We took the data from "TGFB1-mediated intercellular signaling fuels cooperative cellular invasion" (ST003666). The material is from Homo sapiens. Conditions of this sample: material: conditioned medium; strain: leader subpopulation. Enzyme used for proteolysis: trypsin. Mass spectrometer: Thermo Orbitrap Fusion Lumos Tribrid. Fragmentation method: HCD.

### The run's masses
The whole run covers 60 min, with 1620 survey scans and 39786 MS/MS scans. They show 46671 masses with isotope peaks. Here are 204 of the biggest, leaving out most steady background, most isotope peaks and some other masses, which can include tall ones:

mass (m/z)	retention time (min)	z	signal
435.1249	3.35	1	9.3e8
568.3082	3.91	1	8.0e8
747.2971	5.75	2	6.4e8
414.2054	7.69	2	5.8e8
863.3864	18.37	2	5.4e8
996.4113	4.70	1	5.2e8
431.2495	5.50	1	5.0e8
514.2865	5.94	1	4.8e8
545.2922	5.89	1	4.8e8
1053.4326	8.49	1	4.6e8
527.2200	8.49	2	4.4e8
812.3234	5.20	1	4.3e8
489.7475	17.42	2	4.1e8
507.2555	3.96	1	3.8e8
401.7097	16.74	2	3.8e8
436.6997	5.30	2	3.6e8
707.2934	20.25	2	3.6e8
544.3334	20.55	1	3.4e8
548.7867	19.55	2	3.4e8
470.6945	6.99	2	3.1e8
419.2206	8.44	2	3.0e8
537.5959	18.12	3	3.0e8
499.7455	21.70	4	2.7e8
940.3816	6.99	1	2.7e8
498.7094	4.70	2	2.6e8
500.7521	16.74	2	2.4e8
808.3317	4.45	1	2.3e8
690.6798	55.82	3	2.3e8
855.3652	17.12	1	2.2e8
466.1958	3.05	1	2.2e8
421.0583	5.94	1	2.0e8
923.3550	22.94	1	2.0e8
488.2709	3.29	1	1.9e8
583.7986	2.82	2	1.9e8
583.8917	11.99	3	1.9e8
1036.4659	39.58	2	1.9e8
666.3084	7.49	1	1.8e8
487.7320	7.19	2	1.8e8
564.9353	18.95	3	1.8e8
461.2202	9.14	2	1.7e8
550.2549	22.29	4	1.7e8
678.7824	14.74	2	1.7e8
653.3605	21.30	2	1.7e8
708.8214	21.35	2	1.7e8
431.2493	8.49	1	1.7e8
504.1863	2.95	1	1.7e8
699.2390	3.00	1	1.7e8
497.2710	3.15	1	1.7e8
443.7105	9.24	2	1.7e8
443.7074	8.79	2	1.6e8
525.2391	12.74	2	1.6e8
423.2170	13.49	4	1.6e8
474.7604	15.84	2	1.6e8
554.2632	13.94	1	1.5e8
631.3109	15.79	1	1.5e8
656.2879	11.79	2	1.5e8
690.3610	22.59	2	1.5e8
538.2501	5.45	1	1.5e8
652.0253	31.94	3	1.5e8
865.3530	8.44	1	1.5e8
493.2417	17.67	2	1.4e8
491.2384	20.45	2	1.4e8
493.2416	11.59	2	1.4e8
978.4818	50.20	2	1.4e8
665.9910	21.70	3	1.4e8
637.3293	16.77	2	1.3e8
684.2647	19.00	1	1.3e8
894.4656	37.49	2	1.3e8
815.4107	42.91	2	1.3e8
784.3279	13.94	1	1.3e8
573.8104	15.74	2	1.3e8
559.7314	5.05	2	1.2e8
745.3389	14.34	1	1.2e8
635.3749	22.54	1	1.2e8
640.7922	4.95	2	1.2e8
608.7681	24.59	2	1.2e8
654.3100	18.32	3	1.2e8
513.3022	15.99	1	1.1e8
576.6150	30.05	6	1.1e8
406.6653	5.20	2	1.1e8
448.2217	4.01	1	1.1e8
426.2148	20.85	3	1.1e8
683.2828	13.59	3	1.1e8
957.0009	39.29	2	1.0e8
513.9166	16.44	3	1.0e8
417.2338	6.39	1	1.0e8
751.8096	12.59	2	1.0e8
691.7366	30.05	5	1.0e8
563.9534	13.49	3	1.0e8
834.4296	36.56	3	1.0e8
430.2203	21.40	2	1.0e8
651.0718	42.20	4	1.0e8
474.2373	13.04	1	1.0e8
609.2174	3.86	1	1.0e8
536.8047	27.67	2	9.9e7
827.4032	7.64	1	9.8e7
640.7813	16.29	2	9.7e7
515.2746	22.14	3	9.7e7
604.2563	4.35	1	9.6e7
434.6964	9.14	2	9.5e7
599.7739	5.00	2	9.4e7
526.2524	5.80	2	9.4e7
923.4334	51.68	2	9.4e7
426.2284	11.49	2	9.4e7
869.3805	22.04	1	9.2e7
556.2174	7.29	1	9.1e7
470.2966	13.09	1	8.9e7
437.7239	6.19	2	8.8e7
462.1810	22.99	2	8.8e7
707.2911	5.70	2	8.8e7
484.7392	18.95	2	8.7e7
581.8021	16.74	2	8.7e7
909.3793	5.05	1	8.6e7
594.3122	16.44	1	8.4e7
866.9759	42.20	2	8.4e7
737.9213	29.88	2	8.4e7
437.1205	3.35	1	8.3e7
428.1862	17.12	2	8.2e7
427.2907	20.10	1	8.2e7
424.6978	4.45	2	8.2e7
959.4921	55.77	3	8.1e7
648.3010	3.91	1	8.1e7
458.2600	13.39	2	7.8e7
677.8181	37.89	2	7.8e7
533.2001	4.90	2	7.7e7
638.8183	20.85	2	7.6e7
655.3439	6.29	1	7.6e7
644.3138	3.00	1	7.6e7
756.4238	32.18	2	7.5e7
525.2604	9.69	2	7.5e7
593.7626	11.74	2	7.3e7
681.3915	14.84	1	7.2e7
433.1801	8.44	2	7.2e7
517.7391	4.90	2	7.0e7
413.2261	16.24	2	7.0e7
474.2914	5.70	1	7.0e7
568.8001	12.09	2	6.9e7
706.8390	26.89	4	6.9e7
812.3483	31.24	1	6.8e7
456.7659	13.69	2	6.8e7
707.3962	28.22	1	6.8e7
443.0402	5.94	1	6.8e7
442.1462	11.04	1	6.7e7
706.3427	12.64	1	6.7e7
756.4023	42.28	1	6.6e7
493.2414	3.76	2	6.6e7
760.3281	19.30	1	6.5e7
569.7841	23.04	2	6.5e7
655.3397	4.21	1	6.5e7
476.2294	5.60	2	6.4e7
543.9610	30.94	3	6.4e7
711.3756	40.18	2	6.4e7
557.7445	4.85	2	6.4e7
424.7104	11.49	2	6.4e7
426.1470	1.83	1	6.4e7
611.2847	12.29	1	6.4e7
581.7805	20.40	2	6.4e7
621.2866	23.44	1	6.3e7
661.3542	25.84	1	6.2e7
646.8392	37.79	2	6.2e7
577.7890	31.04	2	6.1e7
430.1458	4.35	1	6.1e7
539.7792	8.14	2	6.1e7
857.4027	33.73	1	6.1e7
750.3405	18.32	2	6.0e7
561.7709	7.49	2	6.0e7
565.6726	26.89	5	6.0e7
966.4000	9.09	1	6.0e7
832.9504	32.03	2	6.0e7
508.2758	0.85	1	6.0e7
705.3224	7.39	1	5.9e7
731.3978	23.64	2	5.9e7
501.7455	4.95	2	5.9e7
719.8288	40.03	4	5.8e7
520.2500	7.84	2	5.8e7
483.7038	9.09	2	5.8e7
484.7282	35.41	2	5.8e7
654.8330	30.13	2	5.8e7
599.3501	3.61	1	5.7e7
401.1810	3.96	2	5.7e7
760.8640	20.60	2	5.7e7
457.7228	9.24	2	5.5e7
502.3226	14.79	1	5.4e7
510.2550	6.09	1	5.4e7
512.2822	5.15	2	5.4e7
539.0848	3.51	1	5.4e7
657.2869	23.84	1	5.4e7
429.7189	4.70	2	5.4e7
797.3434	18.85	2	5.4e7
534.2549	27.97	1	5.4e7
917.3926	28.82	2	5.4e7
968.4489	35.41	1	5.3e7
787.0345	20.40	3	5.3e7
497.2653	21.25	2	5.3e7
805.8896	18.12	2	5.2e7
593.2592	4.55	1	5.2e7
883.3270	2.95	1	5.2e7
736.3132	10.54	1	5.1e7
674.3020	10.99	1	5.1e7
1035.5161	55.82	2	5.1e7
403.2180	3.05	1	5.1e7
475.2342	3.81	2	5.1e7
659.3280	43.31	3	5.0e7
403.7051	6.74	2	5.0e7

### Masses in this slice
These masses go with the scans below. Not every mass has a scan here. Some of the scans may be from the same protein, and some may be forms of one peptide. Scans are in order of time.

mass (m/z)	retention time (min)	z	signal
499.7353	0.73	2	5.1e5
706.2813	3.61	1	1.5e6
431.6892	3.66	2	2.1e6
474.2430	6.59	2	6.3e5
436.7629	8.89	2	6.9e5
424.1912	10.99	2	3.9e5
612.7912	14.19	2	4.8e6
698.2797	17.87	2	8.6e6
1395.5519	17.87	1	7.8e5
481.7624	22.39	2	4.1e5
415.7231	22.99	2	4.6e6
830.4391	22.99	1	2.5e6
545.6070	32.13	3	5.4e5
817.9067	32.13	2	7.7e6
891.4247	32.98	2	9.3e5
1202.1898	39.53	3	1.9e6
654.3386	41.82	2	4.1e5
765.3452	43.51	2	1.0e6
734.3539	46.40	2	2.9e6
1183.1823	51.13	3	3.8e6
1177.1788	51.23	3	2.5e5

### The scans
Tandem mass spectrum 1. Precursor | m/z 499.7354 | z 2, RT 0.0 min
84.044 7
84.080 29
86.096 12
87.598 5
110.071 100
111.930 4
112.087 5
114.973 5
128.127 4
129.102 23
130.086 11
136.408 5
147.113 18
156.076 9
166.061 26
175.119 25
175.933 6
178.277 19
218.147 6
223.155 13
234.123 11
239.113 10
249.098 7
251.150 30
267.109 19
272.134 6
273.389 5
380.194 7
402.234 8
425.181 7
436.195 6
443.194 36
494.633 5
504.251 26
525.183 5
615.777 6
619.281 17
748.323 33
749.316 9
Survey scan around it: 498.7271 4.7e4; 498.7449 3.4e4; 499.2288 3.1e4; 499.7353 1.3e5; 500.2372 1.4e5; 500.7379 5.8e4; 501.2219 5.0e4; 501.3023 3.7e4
Fragment annotation:
ion	m/z
Imm-E-H2O	84.044
Imm-L/I	86.096
Imm-H	110.071
Imm-R-NH3	112.087
y1	175.119
a2	223.155
int. HE-CO	239.113
int. HE-H2O	249.098
b2	251.150
int. HE	267.109
y2-NH3	272.134
b3	380.194
y7²⁺	443.194
y4	504.251
y5	619.281
y6	748.323
Best candidate: IHEDSQNR
Confidence: 99%
Next best: none close
Protein: Heat shock protein HSP 90-alpha (HSP90AA1, P07900)

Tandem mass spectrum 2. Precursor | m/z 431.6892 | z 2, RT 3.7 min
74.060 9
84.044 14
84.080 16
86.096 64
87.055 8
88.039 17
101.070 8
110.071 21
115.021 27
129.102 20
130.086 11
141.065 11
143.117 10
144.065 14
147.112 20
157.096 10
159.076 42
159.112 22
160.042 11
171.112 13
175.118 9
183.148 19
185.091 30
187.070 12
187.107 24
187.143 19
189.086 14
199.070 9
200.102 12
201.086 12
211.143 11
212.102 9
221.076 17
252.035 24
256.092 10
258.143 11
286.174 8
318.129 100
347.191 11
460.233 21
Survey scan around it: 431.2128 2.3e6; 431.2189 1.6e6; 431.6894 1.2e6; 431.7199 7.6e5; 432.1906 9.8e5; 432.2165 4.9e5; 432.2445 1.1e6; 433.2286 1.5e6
Fragment annotation:
ion	m/z
Imm-T	74.060
Imm-E-H2O	84.044
a1	88.039
y1	175.118
a2	189.086
b2-H2O	199.070
b3-H2O	256.092
y4	460.233
Best candidate: DTGEPMGR
Confidence: 55%
Next best: none close
Protein: Heat shock protein HSP 90-alpha (HSP90AA1, P07900), if the peptide is right

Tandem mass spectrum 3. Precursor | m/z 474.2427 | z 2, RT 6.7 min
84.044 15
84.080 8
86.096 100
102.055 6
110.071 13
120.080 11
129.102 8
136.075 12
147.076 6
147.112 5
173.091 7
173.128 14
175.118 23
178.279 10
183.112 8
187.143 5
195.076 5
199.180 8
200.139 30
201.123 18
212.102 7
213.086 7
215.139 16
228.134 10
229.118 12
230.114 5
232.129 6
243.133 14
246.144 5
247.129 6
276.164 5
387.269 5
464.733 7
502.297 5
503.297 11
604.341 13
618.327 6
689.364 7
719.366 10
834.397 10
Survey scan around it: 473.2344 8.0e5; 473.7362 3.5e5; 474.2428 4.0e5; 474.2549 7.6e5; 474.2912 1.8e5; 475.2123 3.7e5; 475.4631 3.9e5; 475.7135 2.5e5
Fragment annotation:
ion	m/z
Imm-L/I	86.096
y1	175.118
int. IT-CO	187.143
int. NI-CO	200.139
a2	201.123
int. IT	215.139
int. NI	228.134
b2	229.118
y2	276.164
y4	503.297
y5	604.341
y6	719.366
y7	834.397
Best candidate: IDDTNITR
Confidence: 99%
Next best: none close
Protein: Keratin, type I cytoskeletal 18 (KRT18, P05783) (or a close relative)

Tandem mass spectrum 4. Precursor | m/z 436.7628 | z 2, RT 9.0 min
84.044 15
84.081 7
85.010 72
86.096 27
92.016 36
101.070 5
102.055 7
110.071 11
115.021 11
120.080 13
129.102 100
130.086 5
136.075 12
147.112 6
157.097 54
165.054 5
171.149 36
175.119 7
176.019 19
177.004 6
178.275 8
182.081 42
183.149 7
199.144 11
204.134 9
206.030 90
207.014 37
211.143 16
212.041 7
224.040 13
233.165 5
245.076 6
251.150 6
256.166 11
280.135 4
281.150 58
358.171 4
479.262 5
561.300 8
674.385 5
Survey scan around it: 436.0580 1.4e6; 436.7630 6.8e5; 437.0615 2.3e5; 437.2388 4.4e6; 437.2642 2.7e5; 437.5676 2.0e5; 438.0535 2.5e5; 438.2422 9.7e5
Fragment annotation:
ion	m/z
Imm-K-NH3	84.081
Imm-L/I	86.096
y1-H2O	129.102
y1-NH3	130.086
y1	147.112
a2	171.149
b2	199.144
y2	204.134
y7²⁺	281.150
y7	561.300
y8	674.385
Best candidate: VVLGSGGVGK
Confidence: 50%
Next best: none close
Protein: Ras-related protein Rap-1A (RAP1A, P62834) (or a close relative), if the peptide is right

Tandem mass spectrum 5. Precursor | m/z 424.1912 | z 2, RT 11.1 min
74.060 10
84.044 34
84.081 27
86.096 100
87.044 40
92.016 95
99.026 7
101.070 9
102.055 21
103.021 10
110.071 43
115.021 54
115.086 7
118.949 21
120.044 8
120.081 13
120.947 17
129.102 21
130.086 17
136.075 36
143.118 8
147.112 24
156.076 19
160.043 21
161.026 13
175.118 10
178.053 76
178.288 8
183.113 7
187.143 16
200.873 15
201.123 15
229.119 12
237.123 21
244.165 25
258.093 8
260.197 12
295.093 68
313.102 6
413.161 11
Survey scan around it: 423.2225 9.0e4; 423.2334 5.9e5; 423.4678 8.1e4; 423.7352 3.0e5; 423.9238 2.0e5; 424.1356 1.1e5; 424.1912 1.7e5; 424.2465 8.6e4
Fragment annotation: no assignments
Best candidate: unknown

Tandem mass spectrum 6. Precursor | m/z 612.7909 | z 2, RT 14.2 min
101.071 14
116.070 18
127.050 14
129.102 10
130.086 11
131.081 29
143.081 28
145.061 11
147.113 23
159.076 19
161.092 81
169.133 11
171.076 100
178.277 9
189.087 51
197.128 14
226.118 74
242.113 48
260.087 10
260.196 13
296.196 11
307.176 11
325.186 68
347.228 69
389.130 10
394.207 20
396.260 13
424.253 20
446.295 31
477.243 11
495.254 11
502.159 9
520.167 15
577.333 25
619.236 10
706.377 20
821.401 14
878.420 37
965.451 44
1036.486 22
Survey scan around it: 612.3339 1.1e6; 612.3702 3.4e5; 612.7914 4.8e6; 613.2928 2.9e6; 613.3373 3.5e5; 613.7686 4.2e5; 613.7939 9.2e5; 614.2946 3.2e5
Fragment annotation:
ion	m/z
int. SG-H2O	127.050
y1-H2O	129.102
y1-NH3	130.086
int. SA-CO	131.081
int. SG	145.061
y1	147.113
int. SA	159.076
a2	161.092
b2-H2O	171.076
b2	189.087
b3-H2O	242.113
int. SGD	260.087
y2	260.196
y3	347.228
int. SGDE	389.130
y4	446.295
y5	577.333
y6	706.377
y7	821.401
y8	878.420
y9	965.451
y10	1036.486
Best candidate: TSASGDEMVSLK
Confidence: 99%
Next best: none close
Protein: Heat shock protein HSP 90-alpha (HSP90AA1, P07900)

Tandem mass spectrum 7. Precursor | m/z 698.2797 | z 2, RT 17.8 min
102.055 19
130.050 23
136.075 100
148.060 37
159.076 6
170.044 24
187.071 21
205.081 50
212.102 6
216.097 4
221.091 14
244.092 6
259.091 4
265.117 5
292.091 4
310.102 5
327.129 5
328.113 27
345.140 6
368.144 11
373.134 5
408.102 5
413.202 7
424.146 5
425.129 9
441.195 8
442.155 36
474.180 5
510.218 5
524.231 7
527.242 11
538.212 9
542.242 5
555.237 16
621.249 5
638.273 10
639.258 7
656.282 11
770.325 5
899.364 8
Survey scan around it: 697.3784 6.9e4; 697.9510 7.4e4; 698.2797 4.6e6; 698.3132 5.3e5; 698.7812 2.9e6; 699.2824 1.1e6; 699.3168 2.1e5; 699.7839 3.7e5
Fragment annotation:
ion	m/z
Imm-E	102.055
y1-H2O	130.050
Imm-Y	136.075
y1	148.060
y2-H2O	187.071
y2	205.081
b2	212.102
int. TN	216.097
int. YG	221.091
int. NE	244.092
int. EE	259.091
b3-NH3	310.102
b3	327.129
int. PDD	328.113
int. TNE	345.140
y3	368.144
int. NEE	373.134
b4-H2O	424.146
b4-NH3	425.129
int. PDDI	441.195
b4	442.155
int. TNEE	474.180
a5	527.242
b5-NH3	538.212
int. PDDIT	542.242
b5	555.237
b6-H2O	638.273
b6-NH3	639.258
b6	656.282
b7	770.325
b8	899.364
Best candidate: NPDDITNEEYGE
Confidence: 99%
Next best: none close
Protein: Heat shock protein HSP 90-alpha (HSP90AA1, P07900) (or a close relative)

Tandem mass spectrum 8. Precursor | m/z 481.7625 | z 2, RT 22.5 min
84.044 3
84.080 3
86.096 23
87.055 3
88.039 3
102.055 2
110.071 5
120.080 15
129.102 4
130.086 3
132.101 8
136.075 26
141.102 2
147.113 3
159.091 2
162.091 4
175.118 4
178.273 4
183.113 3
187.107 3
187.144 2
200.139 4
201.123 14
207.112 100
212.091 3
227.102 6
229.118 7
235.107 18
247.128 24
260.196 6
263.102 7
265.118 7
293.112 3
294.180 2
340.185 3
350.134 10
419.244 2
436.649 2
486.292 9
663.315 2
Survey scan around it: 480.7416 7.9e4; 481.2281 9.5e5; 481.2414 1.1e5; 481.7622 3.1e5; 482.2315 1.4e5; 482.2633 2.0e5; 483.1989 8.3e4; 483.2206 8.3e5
Fragment annotation:
ion	m/z
Imm-E-H2O	84.044
Imm-K-NH3	84.080
Imm-L/I	86.096
Imm-E	102.055
y1-H2O	129.102
y1-NH3	130.086
Imm-Y	136.075
y1	147.113
y2	260.196
a2	265.118
b2	293.112
int. LPE	340.185
y4	486.292
Best candidate: YEALPELK
Confidence: 60%
Next best: none close
Protein: Glycogen phosphorylase, liver form (PYGL, P06737), if the peptide is right

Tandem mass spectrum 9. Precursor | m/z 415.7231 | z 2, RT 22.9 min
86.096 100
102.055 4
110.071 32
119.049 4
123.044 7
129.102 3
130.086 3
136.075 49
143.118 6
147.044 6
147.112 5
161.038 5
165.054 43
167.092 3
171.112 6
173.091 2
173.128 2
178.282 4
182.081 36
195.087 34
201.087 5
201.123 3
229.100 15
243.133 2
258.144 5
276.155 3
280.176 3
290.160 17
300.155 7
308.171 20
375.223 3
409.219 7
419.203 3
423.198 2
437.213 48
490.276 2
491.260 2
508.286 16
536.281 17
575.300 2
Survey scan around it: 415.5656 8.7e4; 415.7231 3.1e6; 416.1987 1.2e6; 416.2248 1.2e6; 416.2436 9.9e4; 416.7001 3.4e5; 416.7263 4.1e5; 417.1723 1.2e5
Fragment annotation:
ion	m/z
Imm-L/I	86.096
Imm-E	102.055
Imm-H	110.071
Imm-Y	136.075
int. GL-CO	143.118
a2	167.092
int. GL	171.112
y1	182.081
b2	195.087
int. LE	243.133
a3	280.176
b3-H2O	290.160
int. GLE	300.155
b3	308.171
a4	409.219
b4-H2O	419.203
b4	437.213
a5	508.286
b5	536.281
Best candidate: HGLEVIY
Confidence: 95%
Next best: none close
Protein: Heat shock protein HSP 90-alpha (HSP90AA1, P07900) (or a close relative)

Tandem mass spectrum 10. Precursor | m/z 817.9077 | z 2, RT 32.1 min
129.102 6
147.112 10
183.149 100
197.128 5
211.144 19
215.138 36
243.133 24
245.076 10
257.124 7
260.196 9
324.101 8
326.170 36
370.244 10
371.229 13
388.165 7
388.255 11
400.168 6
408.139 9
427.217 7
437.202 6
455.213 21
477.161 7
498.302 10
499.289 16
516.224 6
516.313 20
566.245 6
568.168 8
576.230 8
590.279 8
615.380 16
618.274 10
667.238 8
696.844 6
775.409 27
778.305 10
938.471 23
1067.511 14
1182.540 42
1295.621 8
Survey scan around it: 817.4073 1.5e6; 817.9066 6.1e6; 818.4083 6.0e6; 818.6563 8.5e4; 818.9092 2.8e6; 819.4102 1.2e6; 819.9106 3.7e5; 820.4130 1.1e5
Fragment annotation:
ion	m/z
y1-H2O	129.102
y1	147.112
int. PI-CO	183.149
int. PI	211.144
a2	215.138
b2	243.133
int. DE	245.076
int. QQ	257.124
y2	260.196
int. YC[Carbamidomethyl]	324.101
int. PID	326.170
y3-H2O	370.244
y3-NH3	371.229
int. C[Carbamidomethyl]VQ	388.165
y3	388.255
int. DEY	408.139
int. EPID	455.213
y4-H2O	498.302
y4-NH3	499.289
int. C[Carbamidomethyl]VQQ	516.224
y4	516.313
int. DEYC[Carbamidomethyl]	568.168
y5	615.380
int. PIDEY	618.274
y11²⁺	696.844
y6	775.409
int. PIDEYC[Carbamidomethyl]	778.305
y7	938.471
y8	1067.511
y9	1182.540
y10	1295.621
Best candidate: IEPIDEYC[Carbamidomethyl]VQQLK
Confidence: 99%
Next best: none close
Protein: Heat shock protein HSP 90-alpha (HSP90AA1, P07900) (or a close relative)

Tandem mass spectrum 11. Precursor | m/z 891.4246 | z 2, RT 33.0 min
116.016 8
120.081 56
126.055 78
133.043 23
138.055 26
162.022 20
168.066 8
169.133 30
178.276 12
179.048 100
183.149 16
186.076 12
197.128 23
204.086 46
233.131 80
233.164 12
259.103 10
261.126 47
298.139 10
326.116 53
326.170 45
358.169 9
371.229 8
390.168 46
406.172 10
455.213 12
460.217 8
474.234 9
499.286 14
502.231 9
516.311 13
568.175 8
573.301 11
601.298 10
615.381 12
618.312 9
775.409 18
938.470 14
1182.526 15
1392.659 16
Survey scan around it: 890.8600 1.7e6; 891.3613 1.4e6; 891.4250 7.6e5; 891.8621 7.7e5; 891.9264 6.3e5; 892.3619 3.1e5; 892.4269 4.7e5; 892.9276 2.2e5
Relative to scan 10, the neutral mass is about 147.03 Da heavier. The peaks in common include scan 10's y4, y5, y6, y7 and y9. Moved by the same mass: that scan's b2 to 390.168 (b3 here).
Fragment annotation:
ion	m/z
Imm-C(cam)	133.043
b2-CH4SO	197.128
a2	233.131
b2	261.126
b3-CH4SO	326.170
y3-NH3	371.229
b3	390.168
int. EPID	455.213
y4-NH3	499.286
y4	516.311
y5	615.381
y6	775.409
y7	938.470
y9	1182.526
y11	1392.659
Best candidate: M[Oxidation]IEPIDEYC[Carbamidomethyl]VQQLK
Confidence: 99%
Next best: none close
Protein: Heat shock protein HSP 90-alpha (HSP90AA1, P07900)

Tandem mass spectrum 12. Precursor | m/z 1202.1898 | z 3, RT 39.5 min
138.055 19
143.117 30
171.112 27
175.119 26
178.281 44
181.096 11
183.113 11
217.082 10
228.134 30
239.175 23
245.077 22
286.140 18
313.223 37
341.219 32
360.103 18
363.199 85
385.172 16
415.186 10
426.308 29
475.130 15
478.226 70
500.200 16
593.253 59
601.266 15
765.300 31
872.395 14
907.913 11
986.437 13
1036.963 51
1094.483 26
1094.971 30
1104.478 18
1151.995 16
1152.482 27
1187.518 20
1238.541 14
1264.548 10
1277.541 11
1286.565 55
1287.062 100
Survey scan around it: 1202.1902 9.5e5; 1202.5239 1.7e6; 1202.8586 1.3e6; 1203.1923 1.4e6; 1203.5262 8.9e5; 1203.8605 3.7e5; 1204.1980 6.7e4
Fragment annotation:
ion	m/z
a1	143.117
b1	171.112
y1	175.119
int. DT	217.082
b2	228.134
int. DE	245.077
int. GID	286.140
a3	313.223
b3	341.219
int. DED	360.103
y3	363.199
int. DPTA	385.172
int. DEDD	475.130
y4	478.226
int. PTADD	500.200
y5	593.253
y11²⁺	601.266
y7	765.300
y10	1104.478
Best candidate: [Carbamidomethyl]-LGLGIDEDDPTADDTSAAVTEEMPPLEGDDDTSR
Confidence: 30%
Next best: none close
Protein: Heat shock protein HSP 90-alpha (HSP90AA1, P07900), if the peptide is right

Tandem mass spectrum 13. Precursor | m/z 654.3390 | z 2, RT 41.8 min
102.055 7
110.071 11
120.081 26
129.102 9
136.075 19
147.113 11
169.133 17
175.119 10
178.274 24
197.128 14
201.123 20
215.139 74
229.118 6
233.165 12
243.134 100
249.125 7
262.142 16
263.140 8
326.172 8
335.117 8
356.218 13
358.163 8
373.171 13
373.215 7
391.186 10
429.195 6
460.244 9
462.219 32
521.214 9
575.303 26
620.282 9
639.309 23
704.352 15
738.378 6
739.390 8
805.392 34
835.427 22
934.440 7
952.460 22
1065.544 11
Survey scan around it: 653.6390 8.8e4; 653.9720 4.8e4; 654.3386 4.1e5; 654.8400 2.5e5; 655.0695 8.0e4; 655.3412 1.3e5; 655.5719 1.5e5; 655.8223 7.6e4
Fragment annotation:
ion	m/z
Imm-E	102.055
Imm-F	120.081
y1-H2O	129.102
y1	147.113
a2	215.139
b2	243.134
int. FT	249.125
y2	262.142
b3	356.218
y3-H2O	373.171
y3	391.186
int. LAED	429.195
y4	462.219
y5	575.303
y6	704.352
y7	805.392
y8	952.460
y9	1065.544
Best candidate: LELFTELAEDK
Confidence: 99%
Next best: none close
Protein: Heat shock protein HSP 90-alpha (HSP90AA1, P07900)

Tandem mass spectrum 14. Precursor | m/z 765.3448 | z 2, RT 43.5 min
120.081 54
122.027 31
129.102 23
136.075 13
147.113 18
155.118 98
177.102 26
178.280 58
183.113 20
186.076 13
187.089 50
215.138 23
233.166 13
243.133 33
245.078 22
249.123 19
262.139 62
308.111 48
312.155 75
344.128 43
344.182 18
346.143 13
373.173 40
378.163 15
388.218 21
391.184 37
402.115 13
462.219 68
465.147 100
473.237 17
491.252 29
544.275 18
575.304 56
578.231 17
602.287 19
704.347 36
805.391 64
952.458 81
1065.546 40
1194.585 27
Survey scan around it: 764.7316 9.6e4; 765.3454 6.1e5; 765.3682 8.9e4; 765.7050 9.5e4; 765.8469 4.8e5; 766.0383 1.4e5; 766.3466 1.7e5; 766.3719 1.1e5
Relative to scan 13, this peptide measures about 222.01 Da heavier. Recurring here: scan 13's y2, y3, y4, y5, y6, y7, y8 and y9. Shifted by that mass: that scan's b2 to 465.147 (b3 here), b3 to 578.231 (b4 here).
Fragment annotation:
ion	m/z
Imm-F	120.081
y1-H2O	129.102
y1	147.113
int. LE-CO	215.138
int. LE	243.133
int. ED	245.078
int. FT	249.123
y2	262.139
a2	308.111
int. TEL	344.182
y3-H2O	373.173
int. FTE	378.163
y3	391.184
y4	462.219
b3	465.147
int. ELFT	491.252
y5	575.304
b4	578.231
y6	704.347
y7	805.391
y8	952.458
y9	1065.546
y10	1194.585
Best candidate: C[Cysteinyl]LELFTELAEDK
Confidence: 85%
Next best: none close
Protein: Heat shock protein HSP 90-alpha (HSP90AA1, P07900)

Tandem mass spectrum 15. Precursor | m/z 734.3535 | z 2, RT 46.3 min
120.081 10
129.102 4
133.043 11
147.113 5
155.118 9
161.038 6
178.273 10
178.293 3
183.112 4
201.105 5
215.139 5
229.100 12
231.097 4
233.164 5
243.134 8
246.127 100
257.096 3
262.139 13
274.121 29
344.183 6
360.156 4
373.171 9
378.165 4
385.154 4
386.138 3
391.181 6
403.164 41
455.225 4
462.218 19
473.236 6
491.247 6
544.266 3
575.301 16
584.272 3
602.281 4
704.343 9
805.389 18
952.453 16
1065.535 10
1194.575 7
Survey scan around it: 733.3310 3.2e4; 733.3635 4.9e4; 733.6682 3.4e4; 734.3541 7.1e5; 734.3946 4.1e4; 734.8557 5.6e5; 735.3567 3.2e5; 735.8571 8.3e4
Against scan 14, this peptide measures about 61.98 Da lighter. Shared peaks include that scan's y3, y4, y5, y6, y7, y8, y9 and y10. Moved by the same mass: scan 14's b3 to 403.164.
Fragment annotation:
ion	m/z
Imm-F	120.081
y1-H2O	129.102
a1	133.043
y1	147.113
int. LE-CO	215.139
int. TE	231.097
int. LE	243.134
a2	246.127
y2	262.139
b2	274.121
int. TEL	344.183
int. FTE-H2O	360.156
y3-H2O	373.171
int. FTE	378.165
b3-H2O	385.154
y3	391.181
b3	403.164
y4	462.218
int. ELFT	491.247
y5	575.301
y6	704.343
y7	805.389
y8	952.453
y9	1065.535
y10	1194.575
Best candidate: C[Carbamidomethyl]LELFTELAEDK
Confidence: 99%
Next best: none close
Protein: Heat shock protein HSP 90-alpha (HSP90AA1, P07900)

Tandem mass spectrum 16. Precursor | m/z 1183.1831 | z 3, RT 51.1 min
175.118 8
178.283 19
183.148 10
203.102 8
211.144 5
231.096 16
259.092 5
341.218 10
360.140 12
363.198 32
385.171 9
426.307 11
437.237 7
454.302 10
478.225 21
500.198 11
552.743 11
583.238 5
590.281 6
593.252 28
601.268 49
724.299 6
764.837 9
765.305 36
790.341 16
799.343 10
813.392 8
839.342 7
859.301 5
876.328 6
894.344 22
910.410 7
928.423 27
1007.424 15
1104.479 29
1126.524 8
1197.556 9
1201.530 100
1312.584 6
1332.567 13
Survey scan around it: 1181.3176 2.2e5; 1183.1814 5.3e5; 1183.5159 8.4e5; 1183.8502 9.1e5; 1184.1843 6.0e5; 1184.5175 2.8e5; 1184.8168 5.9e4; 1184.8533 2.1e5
Fragment annotation:
ion	m/z
y1	175.118
int. PL-CO	183.148
int. TE-CO	203.102
int. PL	211.144
int. TE	231.096
int. EE	259.092
b4	341.218
int. TEE	360.140
y3	363.198
int. DPTA	385.171
a5	426.307
int. PPLE	437.237
b5	454.302
y4	478.225
int. PTADD	500.198
y10²⁺	552.743
y5	593.252
y11²⁺	601.268
y7	765.305
b8	813.392
y8-H2O	876.328
y8	894.344
b9-H2O	910.410
b9	928.423
y9	1007.424
y10	1104.479
b11	1126.524
b12	1197.556
y11	1201.530
b13	1312.584
y12	1332.567
Best candidate: LGLGIDEDDPTADDTSAAVTEEMPPLEGDDDTSR
Confidence: 99%
Next best: none close
Protein: Heat shock protein HSP 90-alpha (HSP90AA1, P07900)

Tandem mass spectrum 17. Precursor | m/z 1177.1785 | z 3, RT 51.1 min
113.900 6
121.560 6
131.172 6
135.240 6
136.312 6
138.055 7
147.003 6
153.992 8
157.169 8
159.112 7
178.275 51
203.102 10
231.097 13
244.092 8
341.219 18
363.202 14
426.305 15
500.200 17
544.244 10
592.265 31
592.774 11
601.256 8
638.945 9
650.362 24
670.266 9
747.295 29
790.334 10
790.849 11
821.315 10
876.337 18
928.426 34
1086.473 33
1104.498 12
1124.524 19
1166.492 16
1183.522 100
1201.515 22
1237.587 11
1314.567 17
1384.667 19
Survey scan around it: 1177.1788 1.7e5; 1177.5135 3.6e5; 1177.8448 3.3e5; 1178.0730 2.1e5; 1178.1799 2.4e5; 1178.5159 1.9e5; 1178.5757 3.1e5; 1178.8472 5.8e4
Fragment annotation: no assignments
Best candidate: no peptide assigned

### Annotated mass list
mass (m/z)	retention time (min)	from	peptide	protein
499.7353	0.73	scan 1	IHEDSQNR	HSP90AA1
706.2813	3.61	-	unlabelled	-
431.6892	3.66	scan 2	DTGEPMGR (uncertain)	HSP90AA1, if the peptide is right
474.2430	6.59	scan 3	IDDTNITR	KRT18 (or a close relative)
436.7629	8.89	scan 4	VVLGSGGVGK (uncertain)	RAP1A (or a close relative), if the peptide is right
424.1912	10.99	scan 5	unlabelled	-
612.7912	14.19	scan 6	TSASGDEMVSLK	HSP90AA1
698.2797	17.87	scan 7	NPDDITNEEYGE	HSP90AA1 (or a close relative)
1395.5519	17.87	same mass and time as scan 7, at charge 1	NPDDITNEEYGE	HSP90AA1 (or a close relative)
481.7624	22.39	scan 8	YEALPELK (uncertain)	PYGL, if the peptide is right
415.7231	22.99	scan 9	HGLEVIY	HSP90AA1 (or a close relative)
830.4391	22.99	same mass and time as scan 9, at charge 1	HGLEVIY	HSP90AA1 (or a close relative)
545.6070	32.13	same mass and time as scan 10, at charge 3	IEPIDEYC[Carbamidomethyl]VQQLK	HSP90AA1 (or a close relative)
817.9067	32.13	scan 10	IEPIDEYC[Carbamidomethyl]VQQLK	HSP90AA1 (or a close relative)
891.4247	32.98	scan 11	M[Oxidation]IEPIDEYC[Carbamidomethyl]VQQLK	HSP90AA1
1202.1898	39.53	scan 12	[Carbamidomethyl]-LGLGIDEDDPTADDTSAAVTEEMPPLEGDDDTSR (only a guess)	HSP90AA1, if the peptide is right
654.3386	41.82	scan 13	LELFTELAEDK	HSP90AA1
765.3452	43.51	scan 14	C[Cysteinyl]LELFTELAEDK	HSP90AA1
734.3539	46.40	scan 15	C[Carbamidomethyl]LELFTELAEDK	HSP90AA1
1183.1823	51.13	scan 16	LGLGIDEDDPTADDTSAAVTEEMPPLEGDDDTSR	HSP90AA1
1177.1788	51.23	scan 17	unlabelled	-

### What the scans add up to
- Scans 1, 6, 7, 9, 10, 11, 13, 14, 15 and 16: 9 peptides of Heat shock protein HSP 90-alpha (HSP90AA1, P07900). These scans cover residues 300-311, 420-431, 449-456, 467-478, 514-534 and 694-727 of its 732 residues. 3 of the peptides could also come from a close relative. Scans 2 and 12 may belong here too.